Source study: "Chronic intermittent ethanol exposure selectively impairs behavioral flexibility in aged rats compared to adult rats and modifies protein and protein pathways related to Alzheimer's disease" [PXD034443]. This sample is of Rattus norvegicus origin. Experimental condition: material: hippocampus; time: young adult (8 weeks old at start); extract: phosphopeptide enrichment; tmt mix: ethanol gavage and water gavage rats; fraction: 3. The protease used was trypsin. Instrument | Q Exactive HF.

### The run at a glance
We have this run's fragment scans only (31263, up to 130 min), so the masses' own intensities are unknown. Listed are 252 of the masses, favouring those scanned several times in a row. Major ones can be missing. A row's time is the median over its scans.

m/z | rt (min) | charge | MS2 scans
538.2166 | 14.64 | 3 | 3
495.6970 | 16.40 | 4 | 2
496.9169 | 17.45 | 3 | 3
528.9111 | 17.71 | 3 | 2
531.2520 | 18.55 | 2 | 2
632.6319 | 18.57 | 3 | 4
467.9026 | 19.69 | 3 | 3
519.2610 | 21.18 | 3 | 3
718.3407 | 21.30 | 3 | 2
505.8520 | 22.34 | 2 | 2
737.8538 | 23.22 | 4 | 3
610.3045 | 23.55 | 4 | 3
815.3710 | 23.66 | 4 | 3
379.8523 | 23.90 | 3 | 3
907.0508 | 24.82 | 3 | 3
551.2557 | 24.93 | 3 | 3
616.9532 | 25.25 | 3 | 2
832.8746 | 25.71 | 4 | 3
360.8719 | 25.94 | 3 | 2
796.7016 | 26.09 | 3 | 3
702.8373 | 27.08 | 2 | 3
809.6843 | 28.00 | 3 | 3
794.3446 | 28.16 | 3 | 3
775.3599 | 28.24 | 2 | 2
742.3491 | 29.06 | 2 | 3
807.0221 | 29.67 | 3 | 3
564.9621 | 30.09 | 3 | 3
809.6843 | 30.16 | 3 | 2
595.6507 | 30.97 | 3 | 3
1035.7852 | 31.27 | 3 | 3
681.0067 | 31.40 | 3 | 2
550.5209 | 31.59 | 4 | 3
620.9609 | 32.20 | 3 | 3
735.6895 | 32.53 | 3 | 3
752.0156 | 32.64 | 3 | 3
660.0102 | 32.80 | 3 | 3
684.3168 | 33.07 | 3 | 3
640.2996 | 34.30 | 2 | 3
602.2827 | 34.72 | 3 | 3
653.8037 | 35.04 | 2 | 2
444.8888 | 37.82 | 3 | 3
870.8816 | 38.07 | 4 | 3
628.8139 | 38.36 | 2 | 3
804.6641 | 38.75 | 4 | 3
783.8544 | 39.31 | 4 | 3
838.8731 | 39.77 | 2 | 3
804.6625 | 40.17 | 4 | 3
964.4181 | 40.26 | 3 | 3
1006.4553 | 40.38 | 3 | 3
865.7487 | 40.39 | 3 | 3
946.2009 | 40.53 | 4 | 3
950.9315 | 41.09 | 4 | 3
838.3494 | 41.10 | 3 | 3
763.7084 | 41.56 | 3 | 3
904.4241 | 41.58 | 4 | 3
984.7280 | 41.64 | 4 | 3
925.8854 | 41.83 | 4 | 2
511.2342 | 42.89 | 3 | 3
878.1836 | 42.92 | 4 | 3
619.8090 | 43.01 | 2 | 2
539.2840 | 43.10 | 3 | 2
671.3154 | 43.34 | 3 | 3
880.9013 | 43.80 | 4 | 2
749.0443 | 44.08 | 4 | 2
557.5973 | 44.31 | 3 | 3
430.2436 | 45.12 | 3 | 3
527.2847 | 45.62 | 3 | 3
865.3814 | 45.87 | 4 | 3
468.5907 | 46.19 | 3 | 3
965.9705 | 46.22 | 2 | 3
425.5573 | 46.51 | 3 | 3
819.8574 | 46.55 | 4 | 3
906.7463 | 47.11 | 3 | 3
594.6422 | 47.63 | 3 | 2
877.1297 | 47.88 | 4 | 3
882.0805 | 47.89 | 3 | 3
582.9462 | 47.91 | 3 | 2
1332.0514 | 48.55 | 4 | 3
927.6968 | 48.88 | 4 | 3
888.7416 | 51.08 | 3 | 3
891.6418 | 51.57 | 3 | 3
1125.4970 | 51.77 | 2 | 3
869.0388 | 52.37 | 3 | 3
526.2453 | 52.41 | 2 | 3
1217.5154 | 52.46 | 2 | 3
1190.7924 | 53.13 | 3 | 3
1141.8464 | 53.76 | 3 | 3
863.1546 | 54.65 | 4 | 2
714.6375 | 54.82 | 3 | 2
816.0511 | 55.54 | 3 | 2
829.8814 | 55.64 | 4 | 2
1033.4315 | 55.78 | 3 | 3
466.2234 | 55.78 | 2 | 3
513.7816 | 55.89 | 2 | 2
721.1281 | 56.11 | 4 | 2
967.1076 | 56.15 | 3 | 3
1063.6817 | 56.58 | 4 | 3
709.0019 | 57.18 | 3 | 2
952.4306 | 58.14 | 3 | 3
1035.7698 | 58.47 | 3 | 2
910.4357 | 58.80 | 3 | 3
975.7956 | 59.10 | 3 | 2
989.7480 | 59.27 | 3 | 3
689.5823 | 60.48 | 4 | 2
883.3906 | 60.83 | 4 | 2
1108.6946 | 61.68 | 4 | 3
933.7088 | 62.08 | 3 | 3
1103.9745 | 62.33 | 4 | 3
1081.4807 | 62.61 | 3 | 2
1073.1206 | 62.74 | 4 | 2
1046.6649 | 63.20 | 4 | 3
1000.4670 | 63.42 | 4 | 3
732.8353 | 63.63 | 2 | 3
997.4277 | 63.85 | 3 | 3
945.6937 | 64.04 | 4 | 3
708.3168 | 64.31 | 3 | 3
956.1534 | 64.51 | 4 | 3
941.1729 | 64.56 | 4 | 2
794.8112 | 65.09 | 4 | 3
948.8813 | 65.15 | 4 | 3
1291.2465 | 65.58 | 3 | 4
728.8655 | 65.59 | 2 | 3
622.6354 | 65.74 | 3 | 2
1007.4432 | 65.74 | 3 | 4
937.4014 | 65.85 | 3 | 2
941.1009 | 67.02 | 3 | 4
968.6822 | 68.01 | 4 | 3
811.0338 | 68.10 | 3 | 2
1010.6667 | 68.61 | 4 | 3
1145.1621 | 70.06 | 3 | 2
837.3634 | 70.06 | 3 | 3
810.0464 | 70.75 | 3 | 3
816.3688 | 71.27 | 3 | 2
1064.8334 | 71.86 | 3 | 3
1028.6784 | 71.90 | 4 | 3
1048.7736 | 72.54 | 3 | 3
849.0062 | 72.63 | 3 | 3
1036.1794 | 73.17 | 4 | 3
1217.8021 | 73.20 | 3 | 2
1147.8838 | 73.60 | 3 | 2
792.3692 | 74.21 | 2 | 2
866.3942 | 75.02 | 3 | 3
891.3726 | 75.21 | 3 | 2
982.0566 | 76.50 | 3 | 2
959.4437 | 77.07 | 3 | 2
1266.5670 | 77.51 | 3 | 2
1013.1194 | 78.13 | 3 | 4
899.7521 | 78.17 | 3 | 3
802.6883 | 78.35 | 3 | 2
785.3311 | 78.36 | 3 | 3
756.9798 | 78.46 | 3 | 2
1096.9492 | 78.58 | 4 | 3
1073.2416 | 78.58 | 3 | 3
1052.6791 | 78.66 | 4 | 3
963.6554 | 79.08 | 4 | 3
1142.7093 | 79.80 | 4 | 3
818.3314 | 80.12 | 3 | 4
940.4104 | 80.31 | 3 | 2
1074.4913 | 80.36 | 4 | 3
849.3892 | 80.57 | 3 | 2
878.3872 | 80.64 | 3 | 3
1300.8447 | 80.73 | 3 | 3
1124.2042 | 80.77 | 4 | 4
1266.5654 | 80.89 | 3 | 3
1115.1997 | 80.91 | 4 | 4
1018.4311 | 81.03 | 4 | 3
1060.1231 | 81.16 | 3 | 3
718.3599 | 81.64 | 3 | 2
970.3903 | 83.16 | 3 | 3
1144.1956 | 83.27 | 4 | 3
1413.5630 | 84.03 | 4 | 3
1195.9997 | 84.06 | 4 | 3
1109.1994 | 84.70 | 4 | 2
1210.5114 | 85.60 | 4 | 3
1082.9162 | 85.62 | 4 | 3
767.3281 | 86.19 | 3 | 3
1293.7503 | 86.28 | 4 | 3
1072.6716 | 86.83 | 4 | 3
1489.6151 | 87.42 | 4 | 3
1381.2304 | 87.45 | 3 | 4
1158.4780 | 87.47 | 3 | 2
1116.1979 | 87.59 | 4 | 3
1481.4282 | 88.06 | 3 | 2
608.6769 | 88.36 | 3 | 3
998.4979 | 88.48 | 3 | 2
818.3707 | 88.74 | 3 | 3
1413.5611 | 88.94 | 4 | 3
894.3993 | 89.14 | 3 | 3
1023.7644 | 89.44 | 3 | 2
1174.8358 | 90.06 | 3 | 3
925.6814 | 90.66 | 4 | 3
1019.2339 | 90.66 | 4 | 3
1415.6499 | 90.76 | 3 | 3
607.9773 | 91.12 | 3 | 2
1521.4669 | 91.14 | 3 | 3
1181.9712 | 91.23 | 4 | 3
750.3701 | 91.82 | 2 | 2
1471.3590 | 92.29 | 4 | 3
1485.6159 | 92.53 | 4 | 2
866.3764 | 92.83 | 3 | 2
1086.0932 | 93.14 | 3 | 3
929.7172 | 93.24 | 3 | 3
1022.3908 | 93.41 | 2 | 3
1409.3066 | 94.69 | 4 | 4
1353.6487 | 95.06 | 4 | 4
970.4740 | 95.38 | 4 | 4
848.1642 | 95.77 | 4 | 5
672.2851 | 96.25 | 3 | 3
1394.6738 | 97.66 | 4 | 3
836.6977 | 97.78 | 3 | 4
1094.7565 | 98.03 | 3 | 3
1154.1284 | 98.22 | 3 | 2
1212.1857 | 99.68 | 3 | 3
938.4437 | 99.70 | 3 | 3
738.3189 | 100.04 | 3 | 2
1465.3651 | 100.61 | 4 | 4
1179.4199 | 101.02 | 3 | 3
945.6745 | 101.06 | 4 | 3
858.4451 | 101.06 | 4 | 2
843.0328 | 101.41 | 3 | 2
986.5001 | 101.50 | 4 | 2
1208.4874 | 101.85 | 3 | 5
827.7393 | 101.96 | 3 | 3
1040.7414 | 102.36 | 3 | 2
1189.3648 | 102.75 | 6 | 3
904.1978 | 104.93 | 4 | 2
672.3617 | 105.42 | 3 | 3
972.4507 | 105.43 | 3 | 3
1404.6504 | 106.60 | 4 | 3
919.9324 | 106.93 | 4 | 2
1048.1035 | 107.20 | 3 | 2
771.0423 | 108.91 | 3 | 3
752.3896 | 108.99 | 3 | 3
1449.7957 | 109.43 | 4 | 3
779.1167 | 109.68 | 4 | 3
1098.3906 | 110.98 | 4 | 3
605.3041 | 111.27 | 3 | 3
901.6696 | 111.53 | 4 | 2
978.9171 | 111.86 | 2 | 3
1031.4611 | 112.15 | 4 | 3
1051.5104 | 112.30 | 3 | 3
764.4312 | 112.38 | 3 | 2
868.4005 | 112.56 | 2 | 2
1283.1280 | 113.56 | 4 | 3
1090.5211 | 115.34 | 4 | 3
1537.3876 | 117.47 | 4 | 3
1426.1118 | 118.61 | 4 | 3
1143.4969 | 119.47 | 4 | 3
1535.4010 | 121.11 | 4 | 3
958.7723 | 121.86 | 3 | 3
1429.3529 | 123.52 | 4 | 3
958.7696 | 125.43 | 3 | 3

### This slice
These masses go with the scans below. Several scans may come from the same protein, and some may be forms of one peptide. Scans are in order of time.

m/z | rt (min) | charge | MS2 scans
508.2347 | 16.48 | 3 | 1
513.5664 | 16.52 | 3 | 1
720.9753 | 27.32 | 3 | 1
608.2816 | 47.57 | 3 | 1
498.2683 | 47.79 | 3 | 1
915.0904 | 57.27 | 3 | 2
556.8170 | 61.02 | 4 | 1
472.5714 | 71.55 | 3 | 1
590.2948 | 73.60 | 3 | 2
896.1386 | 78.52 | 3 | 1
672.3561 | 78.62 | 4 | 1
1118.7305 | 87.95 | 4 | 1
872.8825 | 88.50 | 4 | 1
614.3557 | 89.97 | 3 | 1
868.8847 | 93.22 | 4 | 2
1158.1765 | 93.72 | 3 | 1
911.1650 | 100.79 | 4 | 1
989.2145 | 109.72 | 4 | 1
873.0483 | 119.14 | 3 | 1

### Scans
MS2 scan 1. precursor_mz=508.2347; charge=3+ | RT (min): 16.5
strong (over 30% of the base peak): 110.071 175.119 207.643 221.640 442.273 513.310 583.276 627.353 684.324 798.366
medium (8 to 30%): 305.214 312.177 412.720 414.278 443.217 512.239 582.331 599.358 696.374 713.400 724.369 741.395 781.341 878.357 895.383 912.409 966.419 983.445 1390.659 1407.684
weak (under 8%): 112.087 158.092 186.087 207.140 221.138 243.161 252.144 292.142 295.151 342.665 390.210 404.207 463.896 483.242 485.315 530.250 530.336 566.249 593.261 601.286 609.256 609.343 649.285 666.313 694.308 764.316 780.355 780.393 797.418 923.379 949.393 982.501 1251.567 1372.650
Assignment: (+304.21)-HANNT(+79.97)ASMHR (prob. 65%) or (+304.21)-HANNTAS(+79.97)MHR (prob. 30%)
The site of the modification is ambiguous.
Protein: Cannabinoid receptor 1 (Cnr1, P20272)
Peak identities, assuming the first:
b1^2	221.640
b1	442.273
y5-18	583.276
b3	627.353
Imm-H	110.071
y1	175.119
y6-98	684.324
b2	513.310
y7-98	798.366
y4-18	512.239
b4	741.395
a1	414.278
y8-98	912.409
y9-98	983.445
intact tag	305.214
a3	599.358
y2	312.177
b4-17	724.369
b5-98^2	412.720
a4	713.400
y3	443.217
y2-17	295.151
b7-98	982.501
y4	530.250
y1-17	158.092
int(AN)	186.087
y5	601.286
a2	485.315
b3-18	609.343
y5-18^2	292.142
y6-98^2	342.665
Imm-R-17	112.087

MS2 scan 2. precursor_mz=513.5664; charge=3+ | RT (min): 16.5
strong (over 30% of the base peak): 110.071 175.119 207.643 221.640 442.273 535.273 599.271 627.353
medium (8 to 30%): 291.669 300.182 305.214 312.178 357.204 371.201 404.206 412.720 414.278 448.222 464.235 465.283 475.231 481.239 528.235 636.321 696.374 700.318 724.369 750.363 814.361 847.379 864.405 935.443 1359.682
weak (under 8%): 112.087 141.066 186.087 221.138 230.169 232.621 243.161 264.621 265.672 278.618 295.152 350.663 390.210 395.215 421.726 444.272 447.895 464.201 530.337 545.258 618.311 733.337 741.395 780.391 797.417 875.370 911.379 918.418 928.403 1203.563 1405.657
Assignment: (+304.21)-HANNTAS(+79.97)M(+15.99)HR (prob. 99%)
Protein: Cannabinoid receptor 1 (Cnr1, P20272)
Peak identities:
b1^2	221.640
b1	442.273
b3	627.353
Imm-H	110.071
y1	175.119
y5-98	599.271
b4^2	371.201
a1	414.278
y6-98	700.318
b4-17	724.369
intact tag	305.214
b5-18^2	412.720
y2	312.178
y4-98	528.235
y7-98	814.361
y8-98	928.403
int(AN)	186.087
b4	741.395
b5^2	421.726
y3-64	395.215
y2-17	295.152
Imm-R-17	112.087
y6-98^2	350.663
y4-98^2	264.621

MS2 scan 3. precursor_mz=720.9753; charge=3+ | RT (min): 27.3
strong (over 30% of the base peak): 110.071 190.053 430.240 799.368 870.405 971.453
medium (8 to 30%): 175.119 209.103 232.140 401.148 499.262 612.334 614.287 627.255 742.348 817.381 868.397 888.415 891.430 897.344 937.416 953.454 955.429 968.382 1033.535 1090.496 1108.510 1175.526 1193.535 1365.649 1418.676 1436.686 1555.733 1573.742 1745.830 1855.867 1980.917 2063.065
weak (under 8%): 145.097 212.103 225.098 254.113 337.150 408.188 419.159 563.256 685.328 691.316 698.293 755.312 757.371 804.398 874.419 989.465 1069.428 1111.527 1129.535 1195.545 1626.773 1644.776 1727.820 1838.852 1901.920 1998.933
Assignment: (+42.01)-M(+15.99)QTAHAGLSHTAGGADS(+79.97)PTGR (prob. 99%)
Protein: L antigen family member 3 (Lage3, A6KRQ5)
Peak identities:
Imm-H	110.071
y10-98	870.405
y4	430.240
y9-98	799.368
y11-98	971.453
b1	190.053
b9-18	937.416
y17-98	1573.742
y16-98	1436.686
y5-98	499.262
y19-98	1745.830
y15-98	1365.649
b9	955.429
y8-98	742.348
y9	897.344
y1	175.119
y10	968.382
b8	868.397
b5	627.255
int(AH)	209.103
y12-98	1108.510
b9-64	891.430
b11-18	1175.526
b11	1193.535
y2	232.140
b3-18	401.148
y6-98	614.287
y18-98	1644.776
b5-64	563.256
y13-98	1195.545
y11	1069.428
y7-98	685.328
b8-64	804.398
b3	419.159
int(SH)	225.098
b11-64	1129.535
b6	698.293
b7	755.312
b2-64	254.113
b7-64	691.316

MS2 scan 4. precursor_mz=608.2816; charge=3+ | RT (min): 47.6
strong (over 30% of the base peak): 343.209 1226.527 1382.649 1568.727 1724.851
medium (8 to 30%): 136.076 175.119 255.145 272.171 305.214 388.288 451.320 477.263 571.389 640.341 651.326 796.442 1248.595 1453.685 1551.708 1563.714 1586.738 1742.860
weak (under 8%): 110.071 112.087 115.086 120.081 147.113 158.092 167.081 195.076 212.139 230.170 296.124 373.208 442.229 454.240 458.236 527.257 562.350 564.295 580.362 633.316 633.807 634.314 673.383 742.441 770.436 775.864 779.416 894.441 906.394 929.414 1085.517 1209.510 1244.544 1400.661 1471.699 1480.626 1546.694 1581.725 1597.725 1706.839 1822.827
Assignment: (+304.21)-GDSSYDRLS(+79.97)DAPR (prob. 99%)
Protein: Melanoma inhibitory activity protein 2 (Mia2, A0A8I5ZSK4)
Peak identities:
y3	343.209
b10-98	1382.649
y11-98	1248.595
y1	175.119
y7-98	796.442
intact tag	305.214
y2	272.171
y2-17	255.145
Imm-Y	136.076
b2	477.263
b11-98	1453.685
y6-98	640.341
b4	651.326
b6	929.414
b9-98^2	634.314
b7	1085.517
Imm-R-17	112.087
y5-98	527.257
y4	458.236
b4-18	633.316
b3	564.295
b10	1480.626
y1-17	158.092
p	1822.827

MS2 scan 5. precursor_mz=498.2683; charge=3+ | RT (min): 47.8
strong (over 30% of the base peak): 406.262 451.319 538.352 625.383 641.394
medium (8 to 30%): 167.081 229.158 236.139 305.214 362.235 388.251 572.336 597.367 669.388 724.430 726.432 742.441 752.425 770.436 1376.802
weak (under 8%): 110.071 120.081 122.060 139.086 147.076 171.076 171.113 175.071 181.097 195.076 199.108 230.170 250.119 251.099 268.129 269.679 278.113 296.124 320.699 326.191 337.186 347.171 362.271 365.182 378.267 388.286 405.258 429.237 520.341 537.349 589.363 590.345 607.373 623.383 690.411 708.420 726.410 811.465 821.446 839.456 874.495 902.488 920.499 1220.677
Assignment: (+304.21)-TPS(+79.97)PTSSK(+304.21) (prob. 98%)
Protein: Adenylyl cyclase-associated protein 2 (Cap2, P52481)
Peak identities:
b1	406.262
y3	625.383
y2	538.352
y1	451.319
y4	726.432
b3-98	572.336
b4-98	669.388
b5-98	770.436
intact tag	305.214
a1	378.267
y2-18	520.341
int(PT-28)	171.113
y3-18	607.373
y2^2	269.679
int(SS-28)	147.076
int(PT)	199.108
int(SS)	175.071
y4-18	708.420
int(PT-18)	181.097

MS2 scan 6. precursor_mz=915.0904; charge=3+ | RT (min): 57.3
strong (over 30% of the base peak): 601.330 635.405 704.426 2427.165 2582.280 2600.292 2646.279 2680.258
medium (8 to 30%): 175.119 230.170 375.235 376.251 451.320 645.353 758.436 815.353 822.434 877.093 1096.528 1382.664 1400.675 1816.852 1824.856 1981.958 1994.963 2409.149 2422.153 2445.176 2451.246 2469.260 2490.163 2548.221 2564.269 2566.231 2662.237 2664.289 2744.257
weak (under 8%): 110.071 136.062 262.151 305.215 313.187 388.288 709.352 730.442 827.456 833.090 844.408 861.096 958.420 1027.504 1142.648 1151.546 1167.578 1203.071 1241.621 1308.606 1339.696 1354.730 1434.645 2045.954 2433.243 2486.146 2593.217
Assignment: (+304.21)-AM(+15.99)EGIPTQDSQPEDRS(+79.97)PELSR (prob. 85%)
Protein: TRAF-type zinc finger domain-containing protein 1 (Trafd1, Q99MM4)
Peak identities:
y5	601.330
y12-98	1382.664
b5-64	758.436
b5	822.434
y1	175.119
b4-64	645.353
y3	375.235
b1	376.251
intact tag	305.215
y2	262.151
b4	709.352
y10-98	1167.578

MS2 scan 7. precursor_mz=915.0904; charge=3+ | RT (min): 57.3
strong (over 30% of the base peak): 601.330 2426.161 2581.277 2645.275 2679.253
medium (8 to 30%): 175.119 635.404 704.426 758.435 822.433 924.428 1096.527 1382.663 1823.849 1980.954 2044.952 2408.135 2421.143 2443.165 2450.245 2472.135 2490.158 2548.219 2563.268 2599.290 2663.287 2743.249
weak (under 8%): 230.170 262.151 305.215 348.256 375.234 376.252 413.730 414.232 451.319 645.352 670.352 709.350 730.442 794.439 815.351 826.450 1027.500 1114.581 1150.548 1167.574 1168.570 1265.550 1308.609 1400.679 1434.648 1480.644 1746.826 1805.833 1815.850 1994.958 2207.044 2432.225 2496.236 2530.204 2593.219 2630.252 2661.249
Same precursor as scan 6 and at about the same time. Recurring here: that scan's b1, b4, b5, y1, y2, y3 and y5.
Assignment: (+304.21)-AM(+15.99)EGIPTQDSQPEDRS(+79.97)PELSR (prob. 99%)
Protein: TRAF-type zinc finger domain-containing protein 1 (Trafd1, Q99MM4)
Peak identities:
y5	601.330
b5	822.433
y12-98	1382.663
p	2743.249
b5-64	758.435
y16-98	1823.849
y1	175.119
y7	924.428
b16-98	2044.952
b4	709.350
b1	376.252
y12	1480.644
b4-64	645.352
y3	375.234
y10	1265.550
y7-98	826.450
y7-98^2	413.730
y2	262.151
y6-98	670.352
a5	794.439
a1	348.256
y10-98	1167.574
intact tag	305.215

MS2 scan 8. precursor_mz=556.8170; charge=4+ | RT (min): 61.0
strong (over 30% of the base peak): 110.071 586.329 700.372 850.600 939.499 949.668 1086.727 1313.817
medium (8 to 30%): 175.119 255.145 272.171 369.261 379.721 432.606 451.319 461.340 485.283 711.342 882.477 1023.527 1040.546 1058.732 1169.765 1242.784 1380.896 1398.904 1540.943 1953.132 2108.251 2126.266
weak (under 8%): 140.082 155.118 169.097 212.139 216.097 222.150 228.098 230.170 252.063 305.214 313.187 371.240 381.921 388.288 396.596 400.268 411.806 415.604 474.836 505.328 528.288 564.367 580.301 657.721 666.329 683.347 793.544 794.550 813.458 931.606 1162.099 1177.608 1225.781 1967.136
Assignment: (+304.21)-K(+304.21)LVHTGS(+79.97)LNTNVPR (prob. 99%)
Protein: 3',5'-cyclic-AMP phosphodiesterase 4A (Pde4a, P54748)
Peak identities:
b3	949.668
Imm-H	110.071
b7-98	1313.817
b4	1086.727
y6	700.372
b2	850.600
y5	586.329
y9-98	939.499
y10-98	1040.546
y2	272.171
y4	485.283
y2-17	255.145
a4	1058.732
y8-98	882.477
b1^2	369.261
b9-98	1540.943
y1	175.119
b5-18	1169.765
y7	813.458
intact tag	305.214
y11-98	1177.608
y6-17	683.347
b5^3	396.596
int(NT)	216.097
b6^3	415.604
y3	371.240

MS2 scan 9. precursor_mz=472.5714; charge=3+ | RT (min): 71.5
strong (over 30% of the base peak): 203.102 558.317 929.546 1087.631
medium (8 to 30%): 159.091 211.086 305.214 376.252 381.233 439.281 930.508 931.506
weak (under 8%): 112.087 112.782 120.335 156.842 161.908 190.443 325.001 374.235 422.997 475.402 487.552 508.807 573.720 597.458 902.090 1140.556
Assignment: (+304.21)-ATQRVS(+79.97)WPS (prob. 98%)
Protein: ArfGAP with GTPase domain, ankyrin repeat and PH domain 3 (Agap3, A0ABK0LL23)
Peak identities:
b6-98	929.546
b7-98^2	558.317
y2	203.102
b4^2	381.233
Imm-W	159.091
b1	376.252
intact tag	305.214
Imm-R-17	112.087

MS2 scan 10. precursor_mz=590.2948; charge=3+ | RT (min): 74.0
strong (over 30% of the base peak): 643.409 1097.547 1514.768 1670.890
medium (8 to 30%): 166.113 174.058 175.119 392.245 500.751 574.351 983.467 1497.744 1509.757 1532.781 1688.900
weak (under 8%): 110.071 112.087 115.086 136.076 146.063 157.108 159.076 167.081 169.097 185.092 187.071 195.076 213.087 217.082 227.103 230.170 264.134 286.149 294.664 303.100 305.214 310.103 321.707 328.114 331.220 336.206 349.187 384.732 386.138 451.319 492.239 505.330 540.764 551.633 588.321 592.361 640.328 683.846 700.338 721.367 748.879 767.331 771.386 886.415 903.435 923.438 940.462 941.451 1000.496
Assignment: (+304.21)-SLS(+79.97)PPWEQERR (prob. 99%)
Protein: Melanoma inhibitory activity protein 2 (Mia2, A0A8I5ZSK4)
Peak identities:
y8	1097.547
b3-98	574.351
y1	175.119
y7-17	983.467
y2^2	166.113
y7^2	500.751
b1	392.245
y6-17	886.415
y8-17^2	540.764
y10-98^2	640.328
y4	588.321
Imm-R-17	112.087
y7	1000.496
y5-17	700.338
y2	331.220
y4^2	294.664
int(PPWEQE)	767.331
y7-17^2	492.239
b2	505.330
y1-18	157.108
intact tag	305.214
y4-17^2	286.149
y6	903.435

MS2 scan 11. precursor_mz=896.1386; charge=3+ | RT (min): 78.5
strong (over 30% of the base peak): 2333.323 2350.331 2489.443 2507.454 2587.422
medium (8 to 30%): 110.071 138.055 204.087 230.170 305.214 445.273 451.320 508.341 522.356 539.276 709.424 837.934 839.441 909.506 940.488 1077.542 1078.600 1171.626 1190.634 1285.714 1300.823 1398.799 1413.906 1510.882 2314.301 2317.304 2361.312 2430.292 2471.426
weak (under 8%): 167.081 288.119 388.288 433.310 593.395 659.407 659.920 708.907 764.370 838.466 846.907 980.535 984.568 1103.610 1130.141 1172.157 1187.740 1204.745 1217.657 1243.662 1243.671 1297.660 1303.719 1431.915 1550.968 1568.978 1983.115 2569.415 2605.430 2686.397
Assignment: (+304.21)-GT(+79.97)QK(+304.21)S(+79.97)IIIHTSEDGK(+304.21) (prob. 99%)
Protein: Cannabinoid receptor 1 (Cnr1, P20272)
Peak identities:
y2	508.341
y1	451.320
y6	940.488
y5	839.441
y7	1077.542
b7-98	1398.799
Imm-H	110.071
y8	1190.634
b6-98	1285.714
intact tag	305.214
b2-98	445.273
y7^2	539.276
y9	1303.719
y1-18	433.310
p	2686.397
b4	1103.610
y10^2	708.907

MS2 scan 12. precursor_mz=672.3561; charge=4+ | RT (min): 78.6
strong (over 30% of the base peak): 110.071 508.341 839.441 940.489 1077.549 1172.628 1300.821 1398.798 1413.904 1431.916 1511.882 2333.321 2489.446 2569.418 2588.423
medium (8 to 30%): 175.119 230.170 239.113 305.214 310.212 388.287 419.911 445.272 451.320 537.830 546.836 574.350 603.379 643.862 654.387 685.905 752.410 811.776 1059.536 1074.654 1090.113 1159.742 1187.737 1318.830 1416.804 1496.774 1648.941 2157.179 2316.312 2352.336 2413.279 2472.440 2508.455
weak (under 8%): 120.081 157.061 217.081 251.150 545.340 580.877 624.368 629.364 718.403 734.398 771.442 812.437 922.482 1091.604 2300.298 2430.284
Same neutral mass as scan 11, in a different charge state and at about the same time. The peaks in common include scan 11's y1, y2, y5, y6 and y7.
Assignment: (+304.21)-GT(+79.97)QK(+304.21)S(+79.97)IIIHTSEDGK(+304.21) (prob. 98%)
Protein: Cannabinoid receptor 1 (Cnr1, P20272)
Peak identities:
Imm-H	110.071
y6	940.489
y5	839.441
y2	508.341
b8-98	1511.882
b7-98	1398.798
y7	1077.549
b5-98	1172.628
y1	451.320
y7-18	1059.536
y4	752.410
b7	1496.774
b2-98	445.272
intact tag	305.214
y10	1416.804
int(HT)	239.113
b9-98	1648.941
y6-18	922.482
int(IH)	251.150
int(SE)	217.081
y4-18	734.398

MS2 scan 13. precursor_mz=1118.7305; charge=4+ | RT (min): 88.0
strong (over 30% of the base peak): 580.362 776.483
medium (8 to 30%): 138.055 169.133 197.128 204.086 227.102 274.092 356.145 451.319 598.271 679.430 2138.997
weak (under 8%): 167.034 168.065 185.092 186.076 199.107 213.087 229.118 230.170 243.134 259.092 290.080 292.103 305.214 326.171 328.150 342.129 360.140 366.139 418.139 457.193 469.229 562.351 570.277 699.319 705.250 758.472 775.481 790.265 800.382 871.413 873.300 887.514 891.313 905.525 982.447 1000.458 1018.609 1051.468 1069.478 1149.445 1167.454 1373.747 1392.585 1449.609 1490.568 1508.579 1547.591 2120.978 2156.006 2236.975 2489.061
Assignment: not identified

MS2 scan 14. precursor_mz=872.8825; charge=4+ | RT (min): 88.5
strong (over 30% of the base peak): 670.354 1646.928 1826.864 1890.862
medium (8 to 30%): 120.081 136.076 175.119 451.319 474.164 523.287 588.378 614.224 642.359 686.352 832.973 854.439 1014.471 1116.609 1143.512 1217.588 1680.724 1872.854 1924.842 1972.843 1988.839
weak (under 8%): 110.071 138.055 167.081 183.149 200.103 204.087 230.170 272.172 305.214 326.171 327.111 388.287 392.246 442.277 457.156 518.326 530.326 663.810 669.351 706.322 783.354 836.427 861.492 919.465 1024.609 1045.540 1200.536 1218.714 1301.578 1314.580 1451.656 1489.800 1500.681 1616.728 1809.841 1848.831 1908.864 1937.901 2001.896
Assignment: (+304.21)-SMFPSC(+57.02)EGTAQPLDNSM(+15.99)GDS(+79.97)DC(+57.02)LHK(+304.21) (prob. 90%) or (+304.21)-SMFPSC(+57.02)EGTAQPLDNS(+79.97)M(+15.99)GDSDC(+57.02)LHK(+304.21) (prob. 5%)
The site of the modification is ambiguous.
Protein: Cannabinoid receptor 1 (Cnr1, P20272)
Peak identities, assuming the first:
b3	670.354
y14-98	1890.862
y1	451.319
b5	854.439
b2	523.287
y14	1988.839
y2	588.378
y8-98	1217.588
a3	642.359
Imm-F	120.081
b7	1143.512
b6	1014.471
int(PSC(+57.02)E)	474.164
y12-98	1680.724
y14-64	1924.842
intact tag	305.214
Imm-H	110.071
y4	861.492
b9	1301.578
b5-18	836.427
int(PLD)	326.171
b1	392.246
y6-98	1045.540
y10-98	1451.656
b11	1500.681
y11-98^2	783.354
b8	1200.536
int(AQ)	200.103

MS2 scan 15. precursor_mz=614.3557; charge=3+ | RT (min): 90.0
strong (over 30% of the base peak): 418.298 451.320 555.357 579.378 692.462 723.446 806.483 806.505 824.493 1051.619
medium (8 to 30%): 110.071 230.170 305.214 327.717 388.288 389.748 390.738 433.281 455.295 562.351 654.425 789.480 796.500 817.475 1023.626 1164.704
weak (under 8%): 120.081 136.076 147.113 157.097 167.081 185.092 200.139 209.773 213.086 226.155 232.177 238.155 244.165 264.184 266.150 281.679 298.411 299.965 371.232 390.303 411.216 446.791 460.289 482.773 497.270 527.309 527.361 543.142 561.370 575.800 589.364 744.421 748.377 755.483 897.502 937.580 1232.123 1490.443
Assignment: (+304.21)-LHVS(+79.97)TINLQK(+304.21) (prob. 70%) or (+304.21)-LHVST(+79.97)INLQK(+304.21) (prob. 25%)
The site of the modification is ambiguous.
Protein: Serine/threonine-protein kinase mTOR (Mtor, P42346)
Peak identities, assuming the first:
b2	555.357
y1	451.320
b7-98	1051.619
y2	579.378
b1	418.298
b4-98	723.446
y4	806.505
y3	692.462
b5-98	824.493
Imm-H	110.071
b3^2	327.717
y2-17	562.351
intact tag	305.214
b8-98	1164.704
b3	654.425
y4-17	789.480
y2-18	561.370
a1	390.303
a2	527.361
y2-17^2	281.679
b6-98	937.580
b4^2	411.216

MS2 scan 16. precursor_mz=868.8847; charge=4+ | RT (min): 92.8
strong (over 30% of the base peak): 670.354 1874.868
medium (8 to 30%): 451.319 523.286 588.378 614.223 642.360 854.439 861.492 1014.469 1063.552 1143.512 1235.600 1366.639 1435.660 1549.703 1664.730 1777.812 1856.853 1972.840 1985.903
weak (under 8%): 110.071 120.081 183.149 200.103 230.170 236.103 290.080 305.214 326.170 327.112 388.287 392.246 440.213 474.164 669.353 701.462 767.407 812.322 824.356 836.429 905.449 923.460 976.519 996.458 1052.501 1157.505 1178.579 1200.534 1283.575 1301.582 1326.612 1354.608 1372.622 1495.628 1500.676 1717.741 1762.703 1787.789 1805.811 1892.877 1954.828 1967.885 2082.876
Compared with scan 14, this peptide measures about 15.99 Da lighter. Recurring here: scan 14's b6, b7, b8, b9, b11, y1, y2 and y4. Shifted by that mass: that scan's y14 to 1972.840.
Assignment: (+304.21)-SMFPSC(+57.02)EGTAQPLDNS(+79.97)MGDSDC(+57.02)LHK(+304.21) (prob. 99%)
Protein: Cannabinoid receptor 1 (Cnr1, P20272)
Peak identities:
b3	670.354
y14-98	1874.868
y14	1972.840
y2	588.378
b5	854.439
b2	523.286
y11-98	1549.703
y1	451.319
y10-98	1435.660
y6	1063.552
y12-98	1664.730
y8	1235.600
b7	1143.512
b6	1014.469
a3	642.360
y9	1366.639
y4	861.492
y13-98	1777.812
b8	1200.534
b5-18	836.429
b9	1301.582
int(PSC(+57.02)E)	474.164
Imm-F	120.081
b1	392.246
b9-18	1283.575
b6-18	996.458
y7	1178.579
int(PLD)	326.170
y12	1762.703
b10	1372.622
y14-18	1954.828
intact tag	305.214
b4	767.407
b10-18	1354.608
y3	701.462
int(C(+57.02)E)	290.080
int(PLDN)	440.213
y15-18	2082.876
b11	1500.676
y5	976.519
Imm-H	110.071
int(AQ)	200.103

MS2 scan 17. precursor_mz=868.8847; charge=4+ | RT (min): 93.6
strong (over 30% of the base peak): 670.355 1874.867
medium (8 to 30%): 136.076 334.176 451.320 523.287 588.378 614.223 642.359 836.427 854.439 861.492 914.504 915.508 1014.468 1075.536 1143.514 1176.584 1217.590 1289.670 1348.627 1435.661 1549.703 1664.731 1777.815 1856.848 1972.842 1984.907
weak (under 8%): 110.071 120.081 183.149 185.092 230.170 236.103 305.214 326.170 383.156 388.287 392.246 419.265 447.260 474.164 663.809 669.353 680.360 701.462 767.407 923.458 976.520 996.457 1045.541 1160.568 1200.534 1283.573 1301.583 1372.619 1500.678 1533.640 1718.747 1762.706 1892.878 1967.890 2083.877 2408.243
Same precursor as scan 16. A modification may sit on another residue here, which would move the fragments between the two sites. Shared peaks include that scan's b11, y1, y2, y3, y4, y5, y12 and y14.
Assignment: (+304.21)-SMFPSC(+57.02)EGTAQPLDNSMGDS(+79.97)DC(+57.02)LHK(+304.21) (prob. 99%)
Protein: Cannabinoid receptor 1 (Cnr1, P20272)
Peak identities:
b3	670.355
y14-98	1874.867
b5	854.439
y14	1972.842
y8-98	1217.590
y1	451.320
b2	523.287
y2	588.378
y12-98	1664.731
b7	1143.514
y11-98	1549.703
y9-98	1348.627
y10-98	1435.661
a3	642.359
b6	1014.468
y13-98	1777.815
y4	861.492
b5-18	836.427
y7-98	1160.568
b8	1200.534
b9	1301.583
int(PLD)	326.170
int(PSC(+57.02)E)	474.164
y12	1762.706
y15-17	2083.877
Imm-F	120.081
b10	1372.619
y6-98	1045.541
b6-18	996.457
b9-18	1283.573
y10	1533.640
b1	392.246
y3	701.462
intact tag	305.214
b4	767.407
b11	1500.678
int(PS)	185.092
Imm-H	110.071
y5	976.520

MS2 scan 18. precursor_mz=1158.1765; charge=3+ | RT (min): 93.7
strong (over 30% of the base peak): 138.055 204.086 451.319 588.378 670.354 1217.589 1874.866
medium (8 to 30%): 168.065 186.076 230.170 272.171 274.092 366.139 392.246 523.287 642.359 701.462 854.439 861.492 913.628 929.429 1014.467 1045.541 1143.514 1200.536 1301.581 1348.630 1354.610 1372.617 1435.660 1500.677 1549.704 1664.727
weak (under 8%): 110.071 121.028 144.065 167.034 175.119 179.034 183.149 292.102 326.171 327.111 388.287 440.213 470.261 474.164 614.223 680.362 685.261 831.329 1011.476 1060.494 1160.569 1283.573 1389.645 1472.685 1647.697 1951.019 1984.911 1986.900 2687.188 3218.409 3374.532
Same neutral mass as scan 16, in a different charge state. A modification may sit on another residue here, which would move the fragments between the two sites. Recurring here: that scan's b8, b9, b10, b11, y1, y2, y3 and y4.
Assignment: (+304.21)-SMFPSC(+57.02)EGTAQPLDNSMGDS(+79.97)DC(+57.02)LHK(+304.21) (prob. 99%)
Protein: Cannabinoid receptor 1 (Cnr1, P20272)
Peak identities:
b3	670.354
y14-98	1874.866
y2	588.378
y8-98	1217.589
y1	451.319
b11	1500.677
b7	1143.514
y11-98	1549.704
b10	1372.617
b2	523.287
b9	1301.581
b5	854.439
a3	642.359
y9-98	1348.630
y12-98	1664.727
b6	1014.467
b1	392.246
y4	861.492
b10-18	1354.610
y10-98	1435.660
b8	1200.536
y3	701.462
y6-98	1045.541
b9-18	1283.573
y7-98	1160.569
int(PSC(+57.02)E)	474.164
a11	1472.685
int(PLD)	326.171
Imm-H	110.071
int(PLDN)	440.213

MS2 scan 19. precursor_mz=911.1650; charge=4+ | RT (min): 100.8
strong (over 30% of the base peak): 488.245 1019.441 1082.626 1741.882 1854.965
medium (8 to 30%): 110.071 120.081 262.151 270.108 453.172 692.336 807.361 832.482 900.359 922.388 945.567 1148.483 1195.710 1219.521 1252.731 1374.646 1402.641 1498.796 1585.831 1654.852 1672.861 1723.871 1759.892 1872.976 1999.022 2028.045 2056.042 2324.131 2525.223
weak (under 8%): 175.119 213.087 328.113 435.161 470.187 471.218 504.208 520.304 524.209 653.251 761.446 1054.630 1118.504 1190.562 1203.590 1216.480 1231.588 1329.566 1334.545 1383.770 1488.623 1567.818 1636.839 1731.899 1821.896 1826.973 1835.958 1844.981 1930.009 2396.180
Assignment: (+304.21)-SQLQALHIGMDSSSIGS(+79.97)GPGDAEPDDGFPESR (prob. 98%)
Protein: Rho-associated protein kinase 2 (Rock2, Q62868)
Peak identities:
y9	1019.441
b14-18	1741.882
b7	1082.626
y4	488.245
b15-18	1854.965
y6	692.336
b6	945.567
b14	1759.892
b18-98	2056.042
b11	1498.796
b8	1195.710
y7	807.361
b5	832.482
b15	1872.976
b13-18	1654.852
Imm-H	110.071
y10	1148.483
y2	262.151
y11	1219.521
b9	1252.731
int(PGD)	270.108
b12	1585.831
y8	922.388
b13	1672.861
b17-98	1999.022
b23-98	2525.223
Imm-F	120.081
a15	1844.981
y14	1488.623
a14	1731.899
a7	1054.630
b10	1383.770
int(PD)	213.087
b22-98	2396.180
b4	761.446
int(PGDAE)	470.187
b12-18	1567.818
y4-17	471.218
y12	1334.545
y1	175.119
b16	1930.009
b2	520.304
int(PDD)	328.113

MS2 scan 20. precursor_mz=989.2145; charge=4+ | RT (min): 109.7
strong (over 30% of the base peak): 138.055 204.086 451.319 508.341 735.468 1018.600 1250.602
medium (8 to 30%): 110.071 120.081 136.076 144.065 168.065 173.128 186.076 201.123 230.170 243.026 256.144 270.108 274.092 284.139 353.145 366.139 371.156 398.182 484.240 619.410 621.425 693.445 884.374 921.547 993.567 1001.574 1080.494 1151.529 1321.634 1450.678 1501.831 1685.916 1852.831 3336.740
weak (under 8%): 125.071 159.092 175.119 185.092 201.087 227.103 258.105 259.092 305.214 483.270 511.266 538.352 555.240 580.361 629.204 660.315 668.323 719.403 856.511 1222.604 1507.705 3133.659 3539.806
Assignment: (+42.01)-S(+79.97)GEDSEVRPVAVAEGSSNGSSGSPSPGDTLPWNLGK(+304.21) (prob. 50%) or (+42.01)-SGEDS(+79.97)EVRPVAVAEGSSNGSSGSPSPGDTLPWNLGK(+304.21) (prob. 40%)
The site of the modification is ambiguous.
Protein: Plectin (Plec, A0ABK0KYZ1)
Peak identities, assuming the first:
y6	1018.600
y2	508.341
b12-98	1250.602
y1	451.319
y4	735.468
b11-98	1151.529
y3	621.425
b13-98	1321.634
b8-98	884.374
int(PWN)	398.182
int(PW)	284.139
b14-98	1450.678
int(PGD)	270.108
y6-17	1001.574
y11	1501.831
int(PW-28)	256.144
int(PGDT)	371.156
y5	921.547
b10-98	1080.494
y13	1685.916
b19-98	1852.831
int(PGDTL)	484.240
b15-98	1507.705
int(LPWN)	511.266
int(SP)	185.092
Imm-W	159.092
b6-98	629.204
intact tag	305.214
int(PSPGDT)	555.240
int(AE)	201.087

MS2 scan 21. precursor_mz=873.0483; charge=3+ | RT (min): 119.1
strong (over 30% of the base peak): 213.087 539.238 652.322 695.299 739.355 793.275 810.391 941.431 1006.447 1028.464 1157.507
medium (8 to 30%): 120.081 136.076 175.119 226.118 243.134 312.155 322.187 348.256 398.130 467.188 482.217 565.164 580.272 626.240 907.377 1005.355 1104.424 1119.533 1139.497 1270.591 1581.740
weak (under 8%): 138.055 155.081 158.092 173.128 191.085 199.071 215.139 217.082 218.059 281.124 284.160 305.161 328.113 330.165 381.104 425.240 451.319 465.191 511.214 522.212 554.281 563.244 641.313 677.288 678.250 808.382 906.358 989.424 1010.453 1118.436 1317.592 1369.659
Assignment: no confident match

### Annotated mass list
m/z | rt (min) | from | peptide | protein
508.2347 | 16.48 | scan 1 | (+304.21)-HANNT(+79.97)ASMHR (site uncertain) | Cnr1
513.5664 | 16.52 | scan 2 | (+304.21)-HANNTAS(+79.97)M(+15.99)HR | Cnr1
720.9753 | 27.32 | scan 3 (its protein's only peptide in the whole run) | (+42.01)-M(+15.99)QTAHAGLSHTAGGADS(+79.97)PTGR | Lage3 (rests on one peptide)
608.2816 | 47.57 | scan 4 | (+304.21)-GDSSYDRLS(+79.97)DAPR | Mia2
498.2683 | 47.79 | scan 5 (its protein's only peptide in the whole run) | (+304.21)-TPS(+79.97)PTSSK(+304.21) | Cap2 (rests on one peptide)
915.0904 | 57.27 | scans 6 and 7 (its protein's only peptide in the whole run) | (+304.21)-AM(+15.99)EGIPTQDSQPEDRS(+79.97)PELSR | Trafd1 (rests on one peptide)
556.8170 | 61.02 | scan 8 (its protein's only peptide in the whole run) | (+304.21)-K(+304.21)LVHTGS(+79.97)LNTNVPR | Pde4a (rests on one peptide)
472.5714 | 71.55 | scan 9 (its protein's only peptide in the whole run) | (+304.21)-ATQRVS(+79.97)WPS | Agap3 (rests on one peptide)
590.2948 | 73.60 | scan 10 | (+304.21)-SLS(+79.97)PPWEQERR | Mia2
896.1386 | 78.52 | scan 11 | (+304.21)-GT(+79.97)QK(+304.21)S(+79.97)IIIHTSEDGK(+304.21) | Cnr1
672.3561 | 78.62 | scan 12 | (+304.21)-GT(+79.97)QK(+304.21)S(+79.97)IIIHTSEDGK(+304.21) | Cnr1
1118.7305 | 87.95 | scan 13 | unlabelled | -
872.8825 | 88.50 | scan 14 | (+304.21)-SMFPSC(+57.02)EGTAQPLDNSM(+15.99)GDS(+79.97)DC(+57.02)LHK(+304.21) (site uncertain) | Cnr1
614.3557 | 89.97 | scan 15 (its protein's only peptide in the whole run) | (+304.21)-LHVS(+79.97)TINLQK(+304.21) (site uncertain) | Mtor (rests on one peptide)
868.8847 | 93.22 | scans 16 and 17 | (+304.21)-SMFPSC(+57.02)EGTAQPLDNS(+79.97)MGDSDC(+57.02)LHK(+304.21) | Cnr1
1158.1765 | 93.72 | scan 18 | (+304.21)-SMFPSC(+57.02)EGTAQPLDNSMGDS(+79.97)DC(+57.02)LHK(+304.21) | Cnr1
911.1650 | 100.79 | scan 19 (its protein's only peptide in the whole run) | (+304.21)-SQLQALHIGMDSSSIGS(+79.97)GPGDAEPDDGFPESR | Rock2 (rests on one peptide)
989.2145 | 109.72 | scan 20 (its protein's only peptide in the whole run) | (+42.01)-S(+79.97)GEDSEVRPVAVAEGSSNGSSGSPSPGDTLPWNLGK(+304.21) (site uncertain) | Plec (rests on one peptide)
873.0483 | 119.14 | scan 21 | unlabelled | -

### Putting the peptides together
- Scans 1, 2, 11, 12, 14, 16, 17 and 18: 3 peptides of Cannabinoid receptor 1 (Cnr1, P20272). These scans cover residues 313-327 and 411-445 of its 473 residues.
- Scans 4 and 10: 2 peptides of Melanoma inhibitory activity protein 2 (Mia2, A0A8I5ZSK4). These scans cover residues 1179-1191 and 1197-1207 of its 1405 residues.